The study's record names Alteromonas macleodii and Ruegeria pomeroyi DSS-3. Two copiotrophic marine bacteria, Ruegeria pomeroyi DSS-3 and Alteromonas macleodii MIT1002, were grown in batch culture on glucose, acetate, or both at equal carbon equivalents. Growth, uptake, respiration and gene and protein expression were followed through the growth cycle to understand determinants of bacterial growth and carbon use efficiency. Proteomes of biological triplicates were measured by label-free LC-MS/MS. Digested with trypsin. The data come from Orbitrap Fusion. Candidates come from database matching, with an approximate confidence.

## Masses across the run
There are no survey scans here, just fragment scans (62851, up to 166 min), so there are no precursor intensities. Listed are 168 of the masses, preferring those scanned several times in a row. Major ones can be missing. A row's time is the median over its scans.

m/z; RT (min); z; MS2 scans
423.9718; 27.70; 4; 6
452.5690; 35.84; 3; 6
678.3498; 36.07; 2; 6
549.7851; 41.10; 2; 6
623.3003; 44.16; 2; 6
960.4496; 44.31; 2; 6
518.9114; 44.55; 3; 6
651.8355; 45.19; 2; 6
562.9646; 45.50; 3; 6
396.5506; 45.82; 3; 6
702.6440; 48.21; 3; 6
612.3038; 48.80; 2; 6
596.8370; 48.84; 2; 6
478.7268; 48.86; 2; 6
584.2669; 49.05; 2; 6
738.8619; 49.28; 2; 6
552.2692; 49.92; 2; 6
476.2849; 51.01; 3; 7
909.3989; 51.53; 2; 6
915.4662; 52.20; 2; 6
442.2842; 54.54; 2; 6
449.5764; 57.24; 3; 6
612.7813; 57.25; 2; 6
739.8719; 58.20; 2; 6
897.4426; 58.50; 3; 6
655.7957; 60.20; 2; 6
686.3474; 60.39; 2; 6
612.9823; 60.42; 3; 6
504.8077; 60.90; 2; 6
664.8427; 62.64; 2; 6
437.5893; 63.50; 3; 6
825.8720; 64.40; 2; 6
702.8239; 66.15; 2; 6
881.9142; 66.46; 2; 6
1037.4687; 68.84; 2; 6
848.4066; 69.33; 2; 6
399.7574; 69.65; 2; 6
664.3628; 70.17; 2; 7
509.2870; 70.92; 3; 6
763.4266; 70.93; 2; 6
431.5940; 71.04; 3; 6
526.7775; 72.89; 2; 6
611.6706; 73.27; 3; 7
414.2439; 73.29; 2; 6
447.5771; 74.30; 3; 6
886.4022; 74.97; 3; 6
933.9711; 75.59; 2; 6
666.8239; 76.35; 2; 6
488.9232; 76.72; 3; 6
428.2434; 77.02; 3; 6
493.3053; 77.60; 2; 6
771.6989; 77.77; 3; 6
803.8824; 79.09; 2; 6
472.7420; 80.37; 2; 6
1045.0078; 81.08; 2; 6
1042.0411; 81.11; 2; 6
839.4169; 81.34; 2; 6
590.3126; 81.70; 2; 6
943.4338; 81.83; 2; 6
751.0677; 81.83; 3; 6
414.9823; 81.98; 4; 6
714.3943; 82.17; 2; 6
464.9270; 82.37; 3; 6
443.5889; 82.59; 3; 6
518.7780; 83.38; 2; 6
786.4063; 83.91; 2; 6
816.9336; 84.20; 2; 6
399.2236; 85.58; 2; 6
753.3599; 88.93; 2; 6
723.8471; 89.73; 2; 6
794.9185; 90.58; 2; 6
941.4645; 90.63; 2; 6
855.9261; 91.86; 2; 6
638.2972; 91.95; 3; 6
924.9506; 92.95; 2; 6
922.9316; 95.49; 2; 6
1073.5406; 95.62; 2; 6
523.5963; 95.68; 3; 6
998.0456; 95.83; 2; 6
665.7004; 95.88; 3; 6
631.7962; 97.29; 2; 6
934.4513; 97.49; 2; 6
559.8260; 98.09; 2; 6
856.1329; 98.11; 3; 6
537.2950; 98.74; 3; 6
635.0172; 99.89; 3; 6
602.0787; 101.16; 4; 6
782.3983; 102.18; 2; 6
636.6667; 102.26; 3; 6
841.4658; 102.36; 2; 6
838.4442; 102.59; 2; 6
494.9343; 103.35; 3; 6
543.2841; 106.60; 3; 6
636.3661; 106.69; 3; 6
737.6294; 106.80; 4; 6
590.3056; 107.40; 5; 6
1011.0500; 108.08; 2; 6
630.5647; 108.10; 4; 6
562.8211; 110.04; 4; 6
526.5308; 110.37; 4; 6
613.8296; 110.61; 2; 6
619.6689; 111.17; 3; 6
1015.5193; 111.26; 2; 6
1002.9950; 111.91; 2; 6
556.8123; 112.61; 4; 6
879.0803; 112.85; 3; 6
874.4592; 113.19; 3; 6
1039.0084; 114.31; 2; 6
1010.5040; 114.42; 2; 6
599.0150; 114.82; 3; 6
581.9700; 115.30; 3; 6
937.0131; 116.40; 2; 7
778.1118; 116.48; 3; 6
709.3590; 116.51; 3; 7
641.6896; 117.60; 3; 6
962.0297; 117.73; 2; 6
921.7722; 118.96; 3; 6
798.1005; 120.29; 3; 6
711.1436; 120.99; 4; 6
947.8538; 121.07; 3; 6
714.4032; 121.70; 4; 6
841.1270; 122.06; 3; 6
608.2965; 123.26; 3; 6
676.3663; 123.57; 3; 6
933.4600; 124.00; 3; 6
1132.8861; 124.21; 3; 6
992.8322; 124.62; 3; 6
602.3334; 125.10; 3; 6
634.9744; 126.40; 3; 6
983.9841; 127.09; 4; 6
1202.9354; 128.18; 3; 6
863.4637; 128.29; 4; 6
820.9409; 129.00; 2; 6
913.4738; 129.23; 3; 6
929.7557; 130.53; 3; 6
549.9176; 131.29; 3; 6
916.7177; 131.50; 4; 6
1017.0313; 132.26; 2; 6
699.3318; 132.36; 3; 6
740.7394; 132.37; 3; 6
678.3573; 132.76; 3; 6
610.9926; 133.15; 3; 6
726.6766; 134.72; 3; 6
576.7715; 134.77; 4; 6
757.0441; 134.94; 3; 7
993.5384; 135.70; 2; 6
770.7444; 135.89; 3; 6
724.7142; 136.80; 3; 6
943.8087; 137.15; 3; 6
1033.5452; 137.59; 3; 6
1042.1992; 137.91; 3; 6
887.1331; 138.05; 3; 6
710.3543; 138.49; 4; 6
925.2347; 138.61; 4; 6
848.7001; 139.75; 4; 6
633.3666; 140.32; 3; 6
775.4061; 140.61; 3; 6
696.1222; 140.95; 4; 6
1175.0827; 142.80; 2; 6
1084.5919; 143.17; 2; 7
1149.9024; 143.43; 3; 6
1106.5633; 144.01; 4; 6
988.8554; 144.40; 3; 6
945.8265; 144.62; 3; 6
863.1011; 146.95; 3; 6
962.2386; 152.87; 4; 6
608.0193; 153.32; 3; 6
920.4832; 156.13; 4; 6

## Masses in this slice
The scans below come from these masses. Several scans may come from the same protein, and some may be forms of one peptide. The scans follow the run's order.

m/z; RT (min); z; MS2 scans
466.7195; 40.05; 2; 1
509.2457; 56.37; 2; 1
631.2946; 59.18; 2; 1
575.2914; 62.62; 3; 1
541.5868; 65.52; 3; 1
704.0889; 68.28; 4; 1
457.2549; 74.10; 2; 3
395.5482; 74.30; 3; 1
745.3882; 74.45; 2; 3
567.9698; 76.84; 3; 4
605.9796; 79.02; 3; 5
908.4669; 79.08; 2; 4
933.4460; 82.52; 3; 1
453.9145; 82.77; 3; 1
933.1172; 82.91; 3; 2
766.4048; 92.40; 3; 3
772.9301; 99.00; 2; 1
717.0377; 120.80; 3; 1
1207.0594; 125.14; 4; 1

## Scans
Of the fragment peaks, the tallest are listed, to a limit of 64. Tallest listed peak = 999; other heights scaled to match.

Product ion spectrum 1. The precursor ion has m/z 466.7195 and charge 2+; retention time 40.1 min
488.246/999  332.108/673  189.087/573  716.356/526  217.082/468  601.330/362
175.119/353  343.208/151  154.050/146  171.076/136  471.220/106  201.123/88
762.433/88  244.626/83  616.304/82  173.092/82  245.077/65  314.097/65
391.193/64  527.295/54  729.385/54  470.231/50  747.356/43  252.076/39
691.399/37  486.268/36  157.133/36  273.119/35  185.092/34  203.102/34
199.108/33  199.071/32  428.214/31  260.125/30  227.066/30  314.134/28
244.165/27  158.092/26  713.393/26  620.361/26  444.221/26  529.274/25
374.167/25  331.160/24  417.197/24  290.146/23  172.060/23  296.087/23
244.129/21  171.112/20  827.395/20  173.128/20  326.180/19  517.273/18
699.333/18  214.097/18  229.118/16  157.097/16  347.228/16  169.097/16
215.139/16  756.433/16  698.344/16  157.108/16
Leading candidate: SEDLPTDR
Probability correct: 99%
Protein: Kinase, pfkB family (SPO2060, Q5LRR5)
Annotated peaks:
175.119,y1
290.146,y2
391.193,y3
488.246,y4
244.626,y4++
601.330,y5
716.356,y6
217.082,b2
332.108,b3
157.108,y1-H2O
158.092,y1-NH3
273.119,y2-NH3
374.167,y3-NH3
470.231,y4-H2O
471.220,y4-NH3
698.344,y6-H2O
699.333,y6-NH3
827.395,y7-H2O
199.071,b2-H2O
314.097,b3-H2O
189.087,a2
171.112,internal PT-CO
199.108,internal PT
201.123,internal DL-CO
227.066,internal ED-H2O
229.118,internal DL
245.077,internal ED
314.134,internal PTD
Another precursor seems to contribute: TTLSADPAR [z=2] - b2 203.102, y3 343.208, y5 529.274, y6 616.304, y7 729.385

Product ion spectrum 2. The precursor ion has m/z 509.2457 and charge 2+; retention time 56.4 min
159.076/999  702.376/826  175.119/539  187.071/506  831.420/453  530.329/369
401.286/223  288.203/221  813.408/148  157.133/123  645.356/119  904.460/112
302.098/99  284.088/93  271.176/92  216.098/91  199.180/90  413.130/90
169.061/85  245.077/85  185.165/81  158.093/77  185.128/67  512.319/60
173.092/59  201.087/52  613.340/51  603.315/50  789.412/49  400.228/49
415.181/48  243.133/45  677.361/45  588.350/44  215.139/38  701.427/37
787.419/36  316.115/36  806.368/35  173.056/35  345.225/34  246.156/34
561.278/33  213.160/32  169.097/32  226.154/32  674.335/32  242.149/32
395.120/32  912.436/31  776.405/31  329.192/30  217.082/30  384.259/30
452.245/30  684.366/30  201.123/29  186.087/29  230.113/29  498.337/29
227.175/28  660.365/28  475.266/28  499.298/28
Leading candidate: DAEGDELIR
Probability correct: 99%
Protein: Kinase, pfkB family (SPO2060, Q5LRR5)
Annotated peaks:
175.119,y1
288.203,y2
401.286,y3
530.329,y4
645.356,y5
702.376,y6
831.420,y7
187.071,b2
316.115,b3
158.093,y1-NH3
271.176,y2-NH3
384.259,y3-NH3
512.319,y4-H2O
684.366,y6-H2O
813.408,y7-H2O
169.061,b2-H2O
159.076,a2
173.056,internal GD
173.092,internal AE-CO
199.180,internal LI-CO
201.087,internal AE
215.139,internal EL-CO
217.082,internal DE-CO
227.175,internal LI
243.133,internal EL
245.077,internal DE
284.088,internal EGD-H2O
302.098,internal EGD
415.181,internal GDEL

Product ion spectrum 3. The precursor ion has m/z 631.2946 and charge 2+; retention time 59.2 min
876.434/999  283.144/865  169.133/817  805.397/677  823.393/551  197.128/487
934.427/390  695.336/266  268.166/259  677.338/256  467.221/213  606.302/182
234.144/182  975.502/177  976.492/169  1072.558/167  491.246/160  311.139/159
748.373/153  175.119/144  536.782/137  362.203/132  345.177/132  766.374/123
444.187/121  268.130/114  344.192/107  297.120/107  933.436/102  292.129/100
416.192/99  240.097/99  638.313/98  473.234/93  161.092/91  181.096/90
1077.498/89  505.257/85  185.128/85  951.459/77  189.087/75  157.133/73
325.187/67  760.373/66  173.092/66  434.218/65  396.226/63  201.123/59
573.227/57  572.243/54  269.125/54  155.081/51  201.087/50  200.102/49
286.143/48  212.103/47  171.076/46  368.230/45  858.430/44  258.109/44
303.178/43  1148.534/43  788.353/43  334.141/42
Leading candidate: FYQGAGFEQSK
Probability correct: 99%
Protein: Acetyltransferase, GNAT family (SPO2622, Q5LQ74)
Annotated peaks:
234.144,y2
362.203,y3
491.246,y4
638.313,y5
695.336,y6
766.374,y7
823.393,y8
951.459,y9
311.139,b2
344.192,y3-H2O
345.177,y3-NH3
473.234,y4-H2O
933.436,y9-H2O
934.427,y9-NH3
467.221,y9-H2O++
283.144,a2
240.097,internal EQ-H2O
258.109,internal EQ
292.129,internal YQ
334.141,internal GFE
Another precursor seems to contribute: STPVAGAATAMAGR [z=2] - y1 175.119, b2 189.087, y3 303.178, y4 434.218, y5 505.257, y6 606.302, y7 677.338, y8 748.373, y9 805.397, y10 876.434, y11 975.502, y12 1072.558

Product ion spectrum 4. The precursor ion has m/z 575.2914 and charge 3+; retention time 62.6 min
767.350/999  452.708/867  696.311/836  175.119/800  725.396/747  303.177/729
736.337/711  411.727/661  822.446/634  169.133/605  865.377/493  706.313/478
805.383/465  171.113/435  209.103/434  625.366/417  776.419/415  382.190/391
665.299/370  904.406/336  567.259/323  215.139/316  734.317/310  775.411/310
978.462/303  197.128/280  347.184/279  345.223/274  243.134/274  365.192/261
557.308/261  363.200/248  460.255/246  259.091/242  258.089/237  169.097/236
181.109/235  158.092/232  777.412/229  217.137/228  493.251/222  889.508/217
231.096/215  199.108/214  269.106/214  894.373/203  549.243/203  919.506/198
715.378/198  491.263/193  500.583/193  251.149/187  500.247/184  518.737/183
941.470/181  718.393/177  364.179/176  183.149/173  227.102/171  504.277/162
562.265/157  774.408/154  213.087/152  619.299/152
Leading candidate: HLNPEDVPPPAPDVAR
Probability correct: 90%
Protein: Acetyltransferase, GNAT family (SPO2622, Q5LQ74)
Annotated peaks:
175.119,y1
345.223,y3
460.255,y4
557.308,y5
725.396,y7
363.200,y7++
822.446,y8
411.727,y8++
919.506,y9
251.149,b2
365.192,b3
706.313,b6
805.383,b7
500.247,b9++
158.092,y1-NH3
347.184,b3-H2O

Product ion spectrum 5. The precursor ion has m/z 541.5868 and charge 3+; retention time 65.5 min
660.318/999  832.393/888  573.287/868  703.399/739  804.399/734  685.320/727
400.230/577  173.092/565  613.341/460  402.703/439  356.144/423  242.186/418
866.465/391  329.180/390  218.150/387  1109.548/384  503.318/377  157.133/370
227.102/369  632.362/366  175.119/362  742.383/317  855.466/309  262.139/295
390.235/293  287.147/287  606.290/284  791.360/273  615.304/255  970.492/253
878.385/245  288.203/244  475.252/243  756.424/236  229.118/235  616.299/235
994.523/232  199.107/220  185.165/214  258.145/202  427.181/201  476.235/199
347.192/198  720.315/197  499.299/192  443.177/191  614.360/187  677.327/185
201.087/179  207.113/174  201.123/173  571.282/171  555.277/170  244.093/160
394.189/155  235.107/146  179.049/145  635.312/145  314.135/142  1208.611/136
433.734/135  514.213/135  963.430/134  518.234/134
Leading candidate: ALDRDNFMSPEEAK
Probability correct: 99%
Protein: ATP-dependent Clp protease proteolytic subunit (clpP, Q5LUQ0)
Annotated peaks:
218.150,y2
347.192,y3
476.235,y4
573.287,y5
287.147,y5++
660.318,y6
791.360,y7
571.282,b5
685.320,b6
832.393,b7
963.430,b8
201.123,y2-NH3
329.180,y3-H2O
555.277,y5-H2O
157.133,a2
804.399,a7
314.135,internal SPE
356.144,internal PEE
427.181,internal PEEA
443.177,internal SPEE
Another precursor seems to contribute: LKTAVDGAYAELKDK [z=3] - b2 242.186, y2 262.139, y3 390.235, y4 503.318, y5 632.362, y6 703.399, b8 756.424, y7 866.465, y9 994.523, y10 1109.548, y11 1208.611

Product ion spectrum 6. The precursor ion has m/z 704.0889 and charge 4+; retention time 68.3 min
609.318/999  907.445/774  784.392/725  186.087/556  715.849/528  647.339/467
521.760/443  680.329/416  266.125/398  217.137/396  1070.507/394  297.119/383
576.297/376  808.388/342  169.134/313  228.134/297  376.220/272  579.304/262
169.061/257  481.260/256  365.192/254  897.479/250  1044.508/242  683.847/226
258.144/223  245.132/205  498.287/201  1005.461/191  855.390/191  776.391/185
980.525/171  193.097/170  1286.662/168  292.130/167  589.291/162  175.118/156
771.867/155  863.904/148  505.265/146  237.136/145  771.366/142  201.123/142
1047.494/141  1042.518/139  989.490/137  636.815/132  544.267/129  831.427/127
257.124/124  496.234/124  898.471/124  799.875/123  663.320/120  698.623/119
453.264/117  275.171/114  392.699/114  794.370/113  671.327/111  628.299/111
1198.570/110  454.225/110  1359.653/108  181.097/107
Leading candidate: IMVHQPSGGYQGQASDIM[Oxidation]IHAAETQK
Probability correct: 99%
Protein: ATP-dependent Clp protease proteolytic subunit (clpP, Q5LUQ0)
Annotated peaks:
275.171,y2
376.220,y3
505.265,y4
576.297,y5
647.339,y6
784.392,y7
392.699,y7++
897.479,y8
1044.508,y9
579.304,y10++
636.815,y11++
1359.653,y12
680.329,y12++
715.849,y13++
808.388,y15++
245.132,b2
481.260,b4
609.318,b5
907.445,b9
454.225,b9++
1070.507,b10
1198.570,b11
628.299,b12++
771.366,b15++
258.144,y2-NH3
671.327,y12-H2O++
683.847,y13-CH4SO++
776.391,y15-CH4SO++
799.875,y15-NH3++
863.904,y16-NH3++
217.137,a2
453.264,a4
1042.518,a10
186.087,internal QG
237.136,internal VH
257.124,internal GQA
266.125,internal HQ
292.130,internal YQ
365.192,internal VHQ
496.234,internal MVHQ
771.867,b15++ isotope

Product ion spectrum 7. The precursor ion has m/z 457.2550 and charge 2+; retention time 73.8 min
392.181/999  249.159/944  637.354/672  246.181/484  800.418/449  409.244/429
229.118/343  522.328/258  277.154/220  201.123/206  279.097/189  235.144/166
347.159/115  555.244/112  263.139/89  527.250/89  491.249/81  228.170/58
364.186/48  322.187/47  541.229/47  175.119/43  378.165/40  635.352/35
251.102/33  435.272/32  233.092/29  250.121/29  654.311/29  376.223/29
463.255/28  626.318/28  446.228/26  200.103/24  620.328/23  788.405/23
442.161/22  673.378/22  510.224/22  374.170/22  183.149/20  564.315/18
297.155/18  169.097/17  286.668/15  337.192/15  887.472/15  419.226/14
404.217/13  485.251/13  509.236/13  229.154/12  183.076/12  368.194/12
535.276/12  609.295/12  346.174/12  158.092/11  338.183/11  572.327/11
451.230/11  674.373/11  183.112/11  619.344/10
Leading candidate: LYDIYVK
Probability correct: 99%
Protein: ATP-dependent Clp protease proteolytic subunit (clpP, Q5LUQ0)
Annotated peaks:
246.181,y2
409.244,y3
522.328,y4
637.354,y5
800.418,y6
277.154,b2
392.181,b3
228.170,y2-H2O
229.154,y2-NH3
619.344,y5-H2O
620.328,y5-NH3
374.170,b3-H2O
249.159,a2
364.186,a3
201.123,internal DI-CO
229.118,internal DI
235.144,internal YV-CO
251.102,internal YD-CO
263.139,internal YV
279.097,internal YD
376.223,internal IYV
491.249,internal DIYV
555.244,internal YDIY
Another precursor seems to contribute: IPAQAVDTHIFR [z=3] - y1 175.119, y2 322.187, y3 435.272, y4 572.327, y5 673.378, y6 788.405, y7 887.472

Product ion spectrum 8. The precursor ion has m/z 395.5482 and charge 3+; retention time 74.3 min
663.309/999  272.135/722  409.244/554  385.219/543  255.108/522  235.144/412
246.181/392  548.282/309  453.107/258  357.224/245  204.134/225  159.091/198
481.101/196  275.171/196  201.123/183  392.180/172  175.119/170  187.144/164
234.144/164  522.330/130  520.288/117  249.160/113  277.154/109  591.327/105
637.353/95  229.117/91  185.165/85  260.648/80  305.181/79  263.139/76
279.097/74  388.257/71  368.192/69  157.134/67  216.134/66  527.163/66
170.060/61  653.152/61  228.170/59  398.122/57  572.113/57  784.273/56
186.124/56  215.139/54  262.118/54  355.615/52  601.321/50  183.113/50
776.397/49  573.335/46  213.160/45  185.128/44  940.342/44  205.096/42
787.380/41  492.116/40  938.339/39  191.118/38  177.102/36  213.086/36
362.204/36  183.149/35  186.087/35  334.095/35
Relative to scan 7, the neutral mass is about 271.13 Da heavier. Shared peaks include that scan's y2, y3, y4 and y5. Moved by the same mass: scan 7's b2 to 548.282 (b4 here), b3 to 663.309 (b5 here).
Leading candidate: DRLYDIYVK
Probability correct: 99%
Protein: ATP-dependent Clp protease proteolytic subunit (clpP, Q5LUQ0)
Annotated peaks:
246.181,y2
409.244,y3
522.330,y4
637.353,y5
272.135,b2
385.219,b3
548.282,b4
663.309,b5
776.397,b6
228.170,y2-H2O
255.108,b2-NH3
368.192,b3-NH3
357.224,a3
520.288,a4
201.123,internal DI-CO
229.117,internal DI
235.144,internal YV-CO
249.160,internal LY-CO
263.139,internal YV
277.154,internal LY
279.097,internal YD
392.180,internal LYD

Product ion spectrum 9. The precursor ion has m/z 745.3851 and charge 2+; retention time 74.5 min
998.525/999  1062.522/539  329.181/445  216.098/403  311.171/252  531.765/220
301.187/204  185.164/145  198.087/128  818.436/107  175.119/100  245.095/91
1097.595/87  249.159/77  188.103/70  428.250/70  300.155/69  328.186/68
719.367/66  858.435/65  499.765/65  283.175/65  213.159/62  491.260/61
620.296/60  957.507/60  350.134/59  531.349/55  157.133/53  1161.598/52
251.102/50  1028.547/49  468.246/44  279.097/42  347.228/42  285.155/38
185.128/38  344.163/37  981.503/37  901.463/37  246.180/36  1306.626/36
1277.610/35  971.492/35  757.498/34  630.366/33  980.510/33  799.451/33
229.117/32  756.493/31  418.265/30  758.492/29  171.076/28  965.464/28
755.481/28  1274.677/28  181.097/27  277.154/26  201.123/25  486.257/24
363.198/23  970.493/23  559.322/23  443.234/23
Leading candidate: NTLVPM[Oxidation]VVEQTSR
Probability correct: 99%
Protein: ATP-dependent Clp protease proteolytic subunit (clpP, Q5LUQ0)
Annotated peaks:
175.119,y1
363.198,y3
491.260,y4
620.296,y5
719.367,y6
818.436,y7
965.464,y8
1062.522,y9
531.765,y9++
1161.598,y10
1274.677,y11
216.098,b2
329.181,b3
428.250,b4
998.525,y9-CH4SO
499.765,y9-CH4SO++
1097.595,y10-CH4SO
198.087,b2-H2O
311.171,b3-H2O
981.503,b9-H2O
188.103,a2
301.187,a3
185.164,internal LV-CO
201.123,internal VE-CO
213.159,internal LV
229.117,internal VE
245.095,internal PM[Oxidation]
328.186,internal VVE
344.163,internal VPM[Oxidation]
443.234,internal VPM[Oxidation]V

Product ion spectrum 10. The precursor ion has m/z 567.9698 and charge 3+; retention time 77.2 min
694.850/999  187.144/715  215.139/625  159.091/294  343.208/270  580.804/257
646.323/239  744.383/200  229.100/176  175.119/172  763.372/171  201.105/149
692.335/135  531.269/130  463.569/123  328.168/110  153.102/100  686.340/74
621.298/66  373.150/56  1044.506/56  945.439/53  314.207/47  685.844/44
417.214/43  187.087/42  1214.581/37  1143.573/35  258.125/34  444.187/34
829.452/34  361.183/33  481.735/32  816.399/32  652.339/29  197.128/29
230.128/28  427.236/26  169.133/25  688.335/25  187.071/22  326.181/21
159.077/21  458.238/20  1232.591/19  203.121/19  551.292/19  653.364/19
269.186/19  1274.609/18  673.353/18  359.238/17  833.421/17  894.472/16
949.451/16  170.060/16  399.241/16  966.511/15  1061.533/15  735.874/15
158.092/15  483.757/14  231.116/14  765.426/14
Leading candidate: TLVPMVVEQTSRGER
Probability correct: 99%
Protein: ATP-dependent Clp protease proteolytic subunit (clpP, Q5LUQ0)
Annotated peaks:
175.119,y1
361.183,y3
833.421,y7
417.214,y7++
481.735,y8++
1061.533,y9
531.269,y9++
580.804,y10++
646.323,y11++
694.850,y12++
463.569,y12+++
744.383,y13++
215.139,b2
314.207,b3
158.092,y1-NH3
688.335,y6-NH3
816.399,y7-NH3
945.439,y8-NH3
1044.506,y9-NH3
1143.573,y10-NH3
1274.609,y11-NH3
685.844,y12-H2O++
686.340,y12-NH3++
735.874,y13-NH3++
197.128,b2-H2O
187.144,a2
159.077,internal GE-CO
187.071,internal GE
201.105,internal PM-CO
203.121,internal MV-CO
229.100,internal PM
231.116,internal MV
328.168,internal VPM
427.236,internal VPMV

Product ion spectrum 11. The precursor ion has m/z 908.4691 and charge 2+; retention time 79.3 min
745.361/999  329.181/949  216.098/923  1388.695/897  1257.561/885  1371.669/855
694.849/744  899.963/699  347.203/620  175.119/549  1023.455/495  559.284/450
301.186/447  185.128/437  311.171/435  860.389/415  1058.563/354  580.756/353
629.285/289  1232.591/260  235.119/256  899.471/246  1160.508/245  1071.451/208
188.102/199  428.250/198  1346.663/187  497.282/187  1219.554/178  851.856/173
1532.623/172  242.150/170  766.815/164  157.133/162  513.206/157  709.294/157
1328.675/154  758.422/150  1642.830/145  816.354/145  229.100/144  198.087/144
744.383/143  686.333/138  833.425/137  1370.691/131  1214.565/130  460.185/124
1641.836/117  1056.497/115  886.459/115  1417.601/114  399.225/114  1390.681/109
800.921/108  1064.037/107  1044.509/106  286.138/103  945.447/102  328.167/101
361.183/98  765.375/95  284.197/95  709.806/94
Against scan 10, the neutral mass is about 114.04 Da heavier. Recurring here: that scan's y1, y3, y7, y12++ and y13++. Shifted by that mass: scan 10's b2 to 329.181 (b3 here), b3 to 428.250 (b4 here).
Leading candidate: NTLVPMVVEQTSRGER
Probability correct: 90%
Protein: ATP-dependent Clp protease proteolytic subunit (clpP, Q5LUQ0)
Annotated peaks:
175.119,y1
361.183,y3
833.425,y7
1388.695,y12
694.849,y12++
744.383,y13++
800.921,y14++
216.098,b2
329.181,b3
428.250,b4
1641.836,b15
1044.509,y9-NH3
1370.691,y12-H2O
1371.669,y12-NH3
686.333,y12-NH3++
198.087,b2-H2O
311.171,b3-H2O
188.102,a2
301.186,a3
899.471,prec-H2O++
899.963,prec-NH3++
229.100,internal PM
328.167,internal VPM
1642.830,b15 isotope

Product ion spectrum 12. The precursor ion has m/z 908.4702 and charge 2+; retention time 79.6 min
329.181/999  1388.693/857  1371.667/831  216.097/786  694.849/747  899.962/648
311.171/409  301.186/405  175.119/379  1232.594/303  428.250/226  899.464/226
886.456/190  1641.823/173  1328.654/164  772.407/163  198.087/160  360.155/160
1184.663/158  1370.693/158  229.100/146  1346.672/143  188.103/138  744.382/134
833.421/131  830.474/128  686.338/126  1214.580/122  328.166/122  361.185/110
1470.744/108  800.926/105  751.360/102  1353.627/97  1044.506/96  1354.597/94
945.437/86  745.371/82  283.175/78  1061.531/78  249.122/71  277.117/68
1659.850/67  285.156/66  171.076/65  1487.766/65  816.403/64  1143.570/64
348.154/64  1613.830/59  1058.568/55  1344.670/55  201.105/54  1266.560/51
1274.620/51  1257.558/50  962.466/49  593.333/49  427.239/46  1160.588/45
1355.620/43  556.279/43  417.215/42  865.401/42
Same precursor as scan 11 and at about the same time. Recurring here: that scan's b15, y1, y3, y7, y12, y12++, y13++ and y14++.
Leading candidate: NTLVPMVVEQTSRGER
Probability correct: 99%
Protein: ATP-dependent Clp protease proteolytic subunit (clpP, Q5LUQ0)
Annotated peaks:
175.119,y1
361.185,y3
833.421,y7
962.466,y8
1061.531,y9
1388.693,y12
694.849,y12++
1487.766,y13
744.382,y13++
800.926,y14++
216.097,b2
329.181,b3
428.250,b4
1641.823,b15
945.437,y8-NH3
1044.506,y9-NH3
1143.570,y10-NH3
1274.620,y11-NH3
1370.693,y12-H2O
1371.667,y12-NH3
686.338,y12-NH3++
1470.744,y13-NH3
198.087,b2-H2O
311.171,b3-H2O
188.103,a2
301.186,a3
1613.830,a15
899.464,prec-H2O++
899.962,prec-NH3++
201.105,internal PM-CO
229.100,internal PM
328.166,internal VPM
427.239,internal VPMV
556.279,internal PMVVE

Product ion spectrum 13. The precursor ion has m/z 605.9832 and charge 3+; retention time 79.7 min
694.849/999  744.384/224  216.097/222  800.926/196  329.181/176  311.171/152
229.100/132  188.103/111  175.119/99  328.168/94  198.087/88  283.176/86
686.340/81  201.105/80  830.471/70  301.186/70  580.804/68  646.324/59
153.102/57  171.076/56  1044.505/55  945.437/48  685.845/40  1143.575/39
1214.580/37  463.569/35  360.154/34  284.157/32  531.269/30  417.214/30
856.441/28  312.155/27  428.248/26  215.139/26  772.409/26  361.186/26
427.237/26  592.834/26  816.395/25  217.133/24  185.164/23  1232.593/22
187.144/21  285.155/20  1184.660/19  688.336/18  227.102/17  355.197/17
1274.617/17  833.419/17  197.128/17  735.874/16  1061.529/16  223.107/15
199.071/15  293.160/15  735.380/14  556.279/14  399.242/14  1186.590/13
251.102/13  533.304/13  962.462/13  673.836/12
The same neutral mass as scan 12, in a different charge state and at about the same time. Recurring here: that scan's y1, y3, y7, y8, y9, y12++, y13++ and y14++.
Leading candidate: NTLVPMVVEQTSRGER
Probability correct: 99%
Protein: ATP-dependent Clp protease proteolytic subunit (clpP, Q5LUQ0)
Annotated peaks:
175.119,y1
361.186,y3
833.419,y7
417.214,y7++
962.462,y8
1061.529,y9
531.269,y9++
580.804,y10++
646.324,y11++
694.849,y12++
744.384,y13++
800.926,y14++
216.097,b2
329.181,b3
428.248,b4
688.336,y6-NH3
816.395,y7-NH3
945.437,y8-NH3
1044.505,y9-NH3
1143.575,y10-NH3
1274.617,y11-NH3
685.845,y12-H2O++
686.340,y12-NH3++
735.380,y13-H2O++
735.874,y13-NH3++
198.087,b2-H2O
199.071,b2-NH3
311.171,b3-H2O
312.155,b3-NH3
188.103,a2
301.186,a3
187.144,internal TL-CO
197.128,internal VP
201.105,internal PM-CO
215.139,internal TL
229.100,internal PM
328.168,internal VPM
427.237,internal VPMV
556.279,internal PMVVE

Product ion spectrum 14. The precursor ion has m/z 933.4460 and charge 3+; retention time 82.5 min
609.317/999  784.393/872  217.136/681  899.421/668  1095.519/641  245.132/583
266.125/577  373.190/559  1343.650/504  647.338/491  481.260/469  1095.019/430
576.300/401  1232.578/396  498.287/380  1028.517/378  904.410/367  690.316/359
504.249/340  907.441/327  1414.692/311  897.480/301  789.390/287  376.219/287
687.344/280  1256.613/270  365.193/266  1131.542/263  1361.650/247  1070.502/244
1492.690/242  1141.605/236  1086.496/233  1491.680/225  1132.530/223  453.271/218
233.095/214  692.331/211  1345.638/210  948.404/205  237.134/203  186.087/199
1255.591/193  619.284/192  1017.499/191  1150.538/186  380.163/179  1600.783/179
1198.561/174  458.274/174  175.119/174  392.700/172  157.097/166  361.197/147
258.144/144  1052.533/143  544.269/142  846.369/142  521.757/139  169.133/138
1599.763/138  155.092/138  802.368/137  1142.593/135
Leading candidate: IMVHQPSGGYQGQASDIMIHAAETQK as its M+1 isotope
Probability correct: 85%
Protein: ATP-dependent Clp protease proteolytic subunit (clpP, Q5LUQ0)
Annotated peaks:
376.219,y3
576.300,y5
647.338,y6
784.393,y7
392.700,y7++
897.480,y8
1028.517,y9
1141.605,y10
1256.613,y11
1343.650,y12
1414.692,y13
1599.763,y15
1095.019,y21++
245.132,b2
481.260,b4
609.317,b5
907.441,b9
1070.502,b10
1198.561,b11
1255.591,b12
692.331,b13++
258.144,y2-NH3
1086.496,y21-NH3++
1150.538,y22-NH3++
619.284,b12-H2O++
217.136,a2
186.087,internal QG
237.134,internal VH
266.125,internal HQ
365.193,internal VHQ
1095.519,y21++ isotope

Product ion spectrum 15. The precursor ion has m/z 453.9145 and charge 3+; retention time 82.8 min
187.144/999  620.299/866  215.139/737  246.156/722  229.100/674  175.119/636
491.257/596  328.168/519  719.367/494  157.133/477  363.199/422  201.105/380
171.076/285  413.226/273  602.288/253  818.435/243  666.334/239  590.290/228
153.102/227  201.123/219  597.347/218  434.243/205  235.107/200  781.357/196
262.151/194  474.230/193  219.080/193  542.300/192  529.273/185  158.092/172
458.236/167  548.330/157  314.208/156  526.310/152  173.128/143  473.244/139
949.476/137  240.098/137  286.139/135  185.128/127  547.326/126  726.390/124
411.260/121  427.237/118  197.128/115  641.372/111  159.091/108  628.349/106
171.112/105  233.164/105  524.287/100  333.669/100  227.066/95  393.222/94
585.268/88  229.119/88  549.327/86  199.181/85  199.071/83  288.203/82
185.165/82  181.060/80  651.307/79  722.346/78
Compared with scan 10, the neutral mass is about 342.17 Da lighter. The peaks in common include that scan's b2, b3 and y1. Shifted by that mass: that scan's y7 to 491.257 (y4 here), y9 to 719.367 (y6 here).
Leading candidate: TLVPMVVEQTSR
Probability correct: 99%
Protein: ATP-dependent Clp protease proteolytic subunit (clpP, Q5LUQ0)
Annotated peaks:
175.119,y1
262.151,y2
363.199,y3
491.257,y4
620.299,y5
719.367,y6
818.435,y7
949.476,y8
215.139,b2
314.208,b3
411.260,b4
542.300,b5
641.372,b6
158.092,y1-NH3
473.244,y4-H2O
474.230,y4-NH3
602.288,y5-H2O
197.128,b2-H2O
524.287,b5-H2O
187.144,a2
201.105,internal PM-CO
201.123,internal VE-CO
229.100,internal PM
229.119,internal VE
328.168,internal VPM
427.237,internal VPMV

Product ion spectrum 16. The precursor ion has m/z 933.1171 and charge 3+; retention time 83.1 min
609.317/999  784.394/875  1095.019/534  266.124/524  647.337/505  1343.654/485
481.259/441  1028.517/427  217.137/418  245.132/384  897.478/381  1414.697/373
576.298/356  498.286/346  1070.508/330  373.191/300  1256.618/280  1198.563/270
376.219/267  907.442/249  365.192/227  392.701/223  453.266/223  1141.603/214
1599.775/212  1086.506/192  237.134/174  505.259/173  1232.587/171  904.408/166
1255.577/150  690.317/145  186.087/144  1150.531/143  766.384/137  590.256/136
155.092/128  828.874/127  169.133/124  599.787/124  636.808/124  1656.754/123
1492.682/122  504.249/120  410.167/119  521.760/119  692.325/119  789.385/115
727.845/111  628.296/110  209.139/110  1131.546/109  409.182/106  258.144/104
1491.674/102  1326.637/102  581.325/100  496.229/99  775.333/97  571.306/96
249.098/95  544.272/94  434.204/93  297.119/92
Against scan 6, the neutral mass is about 16.00 Da lighter. The peaks in common include scan 6's b12++, y3, y4, y5, y6, y7, y7++ and y8. Moved by the same mass, divided by the ion's charge: that scan's y9 to 1028.517, y10++ to 571.306, y12 to 1343.654.
Leading candidate: IMVHQPSGGYQGQASDIMIHAAETQK
Probability correct: 99%
Protein: ATP-dependent Clp protease proteolytic subunit (clpP, Q5LUQ0)
Annotated peaks:
376.219,y3
505.259,y4
576.298,y5
647.337,y6
784.394,y7
392.701,y7++
897.478,y8
1028.517,y9
1141.603,y10
571.306,y10++
1256.618,y11
1343.654,y12
1414.697,y13
1599.775,y15
1095.019,y21++
245.132,b2
481.259,b4
609.317,b5
907.442,b9
1070.508,b10
1198.563,b11
599.787,b11++
1255.577,b12
628.296,b12++
692.325,b13++
727.845,b14++
1656.754,b16
828.874,b16++
258.144,y2-NH3
766.384,y7-H2O
1326.637,y12-NH3
1086.506,y21-NH3++
1150.531,y22-NH3++
217.137,a2
453.266,a4
581.325,a5
186.087,internal QG
209.139,internal VH-CO
237.134,internal VH
266.124,internal HQ
365.192,internal VHQ
409.182,internal HAAE
496.229,internal MVHQ
590.256,internal PSGGYQ
Another precursor seems to contribute: MIQMQTNLDVADNSGAR [z=2] - b3 373.191, y5 504.249, y7 690.317, y8 789.385, y9 904.408, y12 1232.587, y14 1491.674

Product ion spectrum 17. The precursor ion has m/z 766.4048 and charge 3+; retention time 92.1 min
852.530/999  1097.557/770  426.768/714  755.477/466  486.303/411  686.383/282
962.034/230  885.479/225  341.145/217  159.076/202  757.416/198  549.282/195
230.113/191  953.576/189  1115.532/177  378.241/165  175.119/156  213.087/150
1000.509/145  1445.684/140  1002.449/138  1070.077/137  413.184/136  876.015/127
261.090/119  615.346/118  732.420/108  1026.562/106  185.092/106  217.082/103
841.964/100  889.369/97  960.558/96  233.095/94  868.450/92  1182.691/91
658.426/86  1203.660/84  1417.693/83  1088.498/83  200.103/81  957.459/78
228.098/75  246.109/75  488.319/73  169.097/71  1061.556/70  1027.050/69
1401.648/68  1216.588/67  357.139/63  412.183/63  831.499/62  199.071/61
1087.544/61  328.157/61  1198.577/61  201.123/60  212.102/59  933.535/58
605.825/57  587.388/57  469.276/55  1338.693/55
Leading candidate: SASEGDADRLITQTPPAVLVTR
Probability correct: 99%
Protein: Kinase, pfkB family (SPO2060, Q5LRR5)
Annotated peaks:
175.119,y1
488.319,y4
587.388,y5
658.426,y6
755.477,y7
378.241,y7++
852.530,y8
426.768,y8++
953.576,y9
1182.691,y11
876.015,y16++
933.535,y17++
962.034,y18++
1026.562,y19++
1070.077,y20++
159.076,b2
246.109,b3
889.369,b9
1002.449,b10
1115.532,b11
1216.588,b12
1445.684,b14
1061.556,y20-NH3++
228.098,b3-H2O
357.139,b4-H2O
1198.577,b12-H2O
1087.544,a11
1417.693,a14
169.097,internal PA
199.071,internal SE-H2O
201.123,internal VT
212.102,internal TQ-H2O
217.082,internal SE
230.113,internal TQ
Another precursor seems to contribute: EMVAMAQQAGALPDQAAEPLTR [z=3] - b2 261.090, y4 486.303, y5 615.346, y6 686.383, y7 757.416, y8 885.479, y9 1000.509, y10 1097.557, y13 1338.693

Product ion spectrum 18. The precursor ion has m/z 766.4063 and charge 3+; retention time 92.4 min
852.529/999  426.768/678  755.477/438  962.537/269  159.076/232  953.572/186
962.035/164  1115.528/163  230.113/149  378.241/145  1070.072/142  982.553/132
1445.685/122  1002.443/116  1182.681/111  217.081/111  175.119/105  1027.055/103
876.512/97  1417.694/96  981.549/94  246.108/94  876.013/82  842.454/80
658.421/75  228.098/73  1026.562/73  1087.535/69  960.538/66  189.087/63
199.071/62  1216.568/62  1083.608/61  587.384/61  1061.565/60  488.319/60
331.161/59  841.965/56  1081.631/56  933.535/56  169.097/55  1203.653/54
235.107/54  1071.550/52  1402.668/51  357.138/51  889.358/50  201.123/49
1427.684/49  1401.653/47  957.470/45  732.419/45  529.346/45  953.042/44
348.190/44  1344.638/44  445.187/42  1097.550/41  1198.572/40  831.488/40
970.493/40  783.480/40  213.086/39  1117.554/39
The same precursor as scan 17 and at about the same time. Recurring here: that scan's y8++, y9, y11, y16++, y17++, y18++, y19++ and y20++.
Leading candidate: SASEGDADRLITQTPPAVLVTR
Probability correct: 99%
Protein: Kinase, pfkB family (SPO2060, Q5LRR5)
Annotated peaks:
175.119,y1
488.319,y4
587.384,y5
658.421,y6
755.477,y7
378.241,y7++
852.529,y8
426.768,y8++
953.572,y9
1081.631,y10
1182.681,y11
876.013,y16++
933.535,y17++
962.035,y18++
1026.562,y19++
1070.072,y20++
159.076,b2
246.108,b3
889.358,b9
445.187,b9++
1002.443,b10
1115.528,b11
1216.568,b12
1344.638,b13
1445.685,b14
831.488,y15-H2O++
953.042,y18-H2O++
1061.565,y20-NH3++
228.098,b3-H2O
357.138,b4-H2O
1198.572,b12-H2O
1427.684,b14-H2O
1087.535,a11
1417.694,a14
169.097,internal PA
189.087,internal SE-CO
199.071,internal SE-H2O
201.123,internal VT
217.081,internal SE
230.113,internal TQ
331.161,internal TQT
876.512,y16++ isotope
962.537,y18++ isotope
1027.055,y19++ isotope

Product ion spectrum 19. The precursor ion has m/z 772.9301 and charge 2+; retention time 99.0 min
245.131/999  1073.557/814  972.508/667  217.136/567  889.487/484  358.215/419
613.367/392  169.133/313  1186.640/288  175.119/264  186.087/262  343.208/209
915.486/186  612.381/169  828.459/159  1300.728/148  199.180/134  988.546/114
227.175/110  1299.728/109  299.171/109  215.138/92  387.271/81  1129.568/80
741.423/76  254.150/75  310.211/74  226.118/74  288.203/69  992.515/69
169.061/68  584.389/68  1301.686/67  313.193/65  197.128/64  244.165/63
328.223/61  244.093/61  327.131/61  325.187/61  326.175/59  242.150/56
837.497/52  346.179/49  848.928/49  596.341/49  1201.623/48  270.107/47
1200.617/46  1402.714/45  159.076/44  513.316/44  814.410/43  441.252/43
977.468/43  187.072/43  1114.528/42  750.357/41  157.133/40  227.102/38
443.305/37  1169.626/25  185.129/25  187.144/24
Leading candidate: LMLLTGSSQPEVLR as its M+1 isotope
Probability correct: 99%
Protein: Acetyltransferase, GNAT family (SPO2622, Q5LQ74)
Annotated peaks:
175.119,y1
288.203,y2
387.271,y3
613.367,y5
741.423,y6
828.459,y7
915.486,y8
972.508,y9
1073.557,y10
1186.640,y11
1299.728,y12
245.131,b2
358.215,b3
596.341,y5-NH3
217.136,a2
159.076,internal TG
187.144,internal LT-CO
197.128,internal LT-H2O
199.180,internal LL-CO
215.138,internal LT
226.118,internal QP
227.102,internal PE
227.175,internal LL
310.211,internal LLT-H2O
328.223,internal LLT
1300.728,y12 isotope

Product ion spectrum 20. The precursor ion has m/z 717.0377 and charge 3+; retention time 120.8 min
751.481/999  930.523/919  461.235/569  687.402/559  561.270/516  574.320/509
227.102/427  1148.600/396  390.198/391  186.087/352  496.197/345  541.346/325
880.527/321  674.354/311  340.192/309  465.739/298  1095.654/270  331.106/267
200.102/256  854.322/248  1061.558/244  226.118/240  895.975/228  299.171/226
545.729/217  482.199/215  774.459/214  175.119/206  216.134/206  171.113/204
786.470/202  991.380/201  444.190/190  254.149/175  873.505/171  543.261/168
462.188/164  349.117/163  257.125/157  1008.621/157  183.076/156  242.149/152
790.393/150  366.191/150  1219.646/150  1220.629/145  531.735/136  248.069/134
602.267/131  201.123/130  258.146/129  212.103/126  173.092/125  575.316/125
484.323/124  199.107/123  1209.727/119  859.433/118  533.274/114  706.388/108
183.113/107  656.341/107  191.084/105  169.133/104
Leading candidate: C[Carbamidomethyl]STLVIGQAASMGSVLLAGGEK
Probability correct: 99%
Protein: ATP-dependent Clp protease proteolytic subunit (clpP, Q5LUQ0)
Annotated peaks:
390.198,y4
461.235,y5
574.320,y6
687.402,y7
786.470,y8
873.505,y9
930.523,y10
1061.558,y11
1148.600,y12
248.069,b2
349.117,b3
561.270,b5
674.354,b6
859.433,b8
258.146,y2-H2O
331.106,b3-H2O
444.190,b4-H2O
543.261,b5-H2O
656.341,b6-H2O
533.274,a5
186.087,internal AGG
242.149,internal LAG
257.125,internal GQA
299.171,internal IGQ

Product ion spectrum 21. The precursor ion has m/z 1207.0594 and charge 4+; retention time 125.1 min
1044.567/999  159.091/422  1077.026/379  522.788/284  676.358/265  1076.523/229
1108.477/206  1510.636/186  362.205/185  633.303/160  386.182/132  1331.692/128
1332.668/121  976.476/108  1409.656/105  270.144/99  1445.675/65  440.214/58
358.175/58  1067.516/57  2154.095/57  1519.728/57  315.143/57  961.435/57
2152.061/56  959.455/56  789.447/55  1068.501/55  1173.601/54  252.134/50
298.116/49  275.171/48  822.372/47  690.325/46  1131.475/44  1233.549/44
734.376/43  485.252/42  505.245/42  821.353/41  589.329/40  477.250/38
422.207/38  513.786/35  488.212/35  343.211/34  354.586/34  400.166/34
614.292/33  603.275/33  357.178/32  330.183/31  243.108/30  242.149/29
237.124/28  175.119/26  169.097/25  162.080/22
Leading candidate: no confident match

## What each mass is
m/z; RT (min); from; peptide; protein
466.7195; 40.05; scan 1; SEDLPTDR; Kinase, pfkB family (Q5LRR5)
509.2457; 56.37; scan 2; DAEGDELIR; Kinase, pfkB family (Q5LRR5)
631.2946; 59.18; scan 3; FYQGAGFEQSK; Acetyltransferase, GNAT family (Q5LQ74)
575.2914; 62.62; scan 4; HLNPEDVPPPAPDVAR; Acetyltransferase, GNAT family (Q5LQ74)
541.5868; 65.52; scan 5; ALDRDNFMSPEEAK; clpP
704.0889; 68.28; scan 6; IMVHQPSGGYQGQASDIM[Oxidation]IHAAETQK; clpP
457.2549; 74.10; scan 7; LYDIYVK; clpP
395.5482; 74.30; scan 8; DRLYDIYVK; clpP
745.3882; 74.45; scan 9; NTLVPM[Oxidation]VVEQTSR; clpP
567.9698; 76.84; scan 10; TLVPMVVEQTSRGER; clpP
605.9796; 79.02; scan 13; NTLVPMVVEQTSRGER; clpP
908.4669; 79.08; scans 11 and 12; NTLVPMVVEQTSRGER; clpP
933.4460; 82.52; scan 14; IMVHQPSGGYQGQASDIMIHAAETQK as its M+1 isotope; clpP
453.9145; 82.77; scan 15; TLVPMVVEQTSR; clpP
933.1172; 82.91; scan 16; IMVHQPSGGYQGQASDIMIHAAETQK; clpP
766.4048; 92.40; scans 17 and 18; SASEGDADRLITQTPPAVLVTR; Kinase, pfkB family (Q5LRR5)
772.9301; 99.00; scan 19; LMLLTGSSQPEVLR as its M+1 isotope; Acetyltransferase, GNAT family (Q5LQ74)
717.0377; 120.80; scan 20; C[Carbamidomethyl]STLVIGQAASMGSVLLAGGEK; clpP
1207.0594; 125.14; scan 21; unknown; -

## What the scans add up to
- Scans 1, 2, 17 and 18: 3 peptides of Kinase, pfkB family (SPO2060, Q5LRR5). These scans cover residues 66-74, 89-96 and 233-254 of its 297 residues.
- Scans 3, 4 and 19: 3 peptides of Acetyltransferase, GNAT family (SPO2622, Q5LQ74). These scans cover residues 39-54 and 133-157 of its 171 residues.
- Scans 5, 6, 7, 8, 9, 10, 11, 12, 13, 14, 15, 16 and 20: 9 peptides of ATP-dependent Clp protease proteolytic subunit (clpP, Q5LUQ0). These scans cover residues 10-25, 97-118, 129-154, 157-165 and 177-190 of its 209 residues.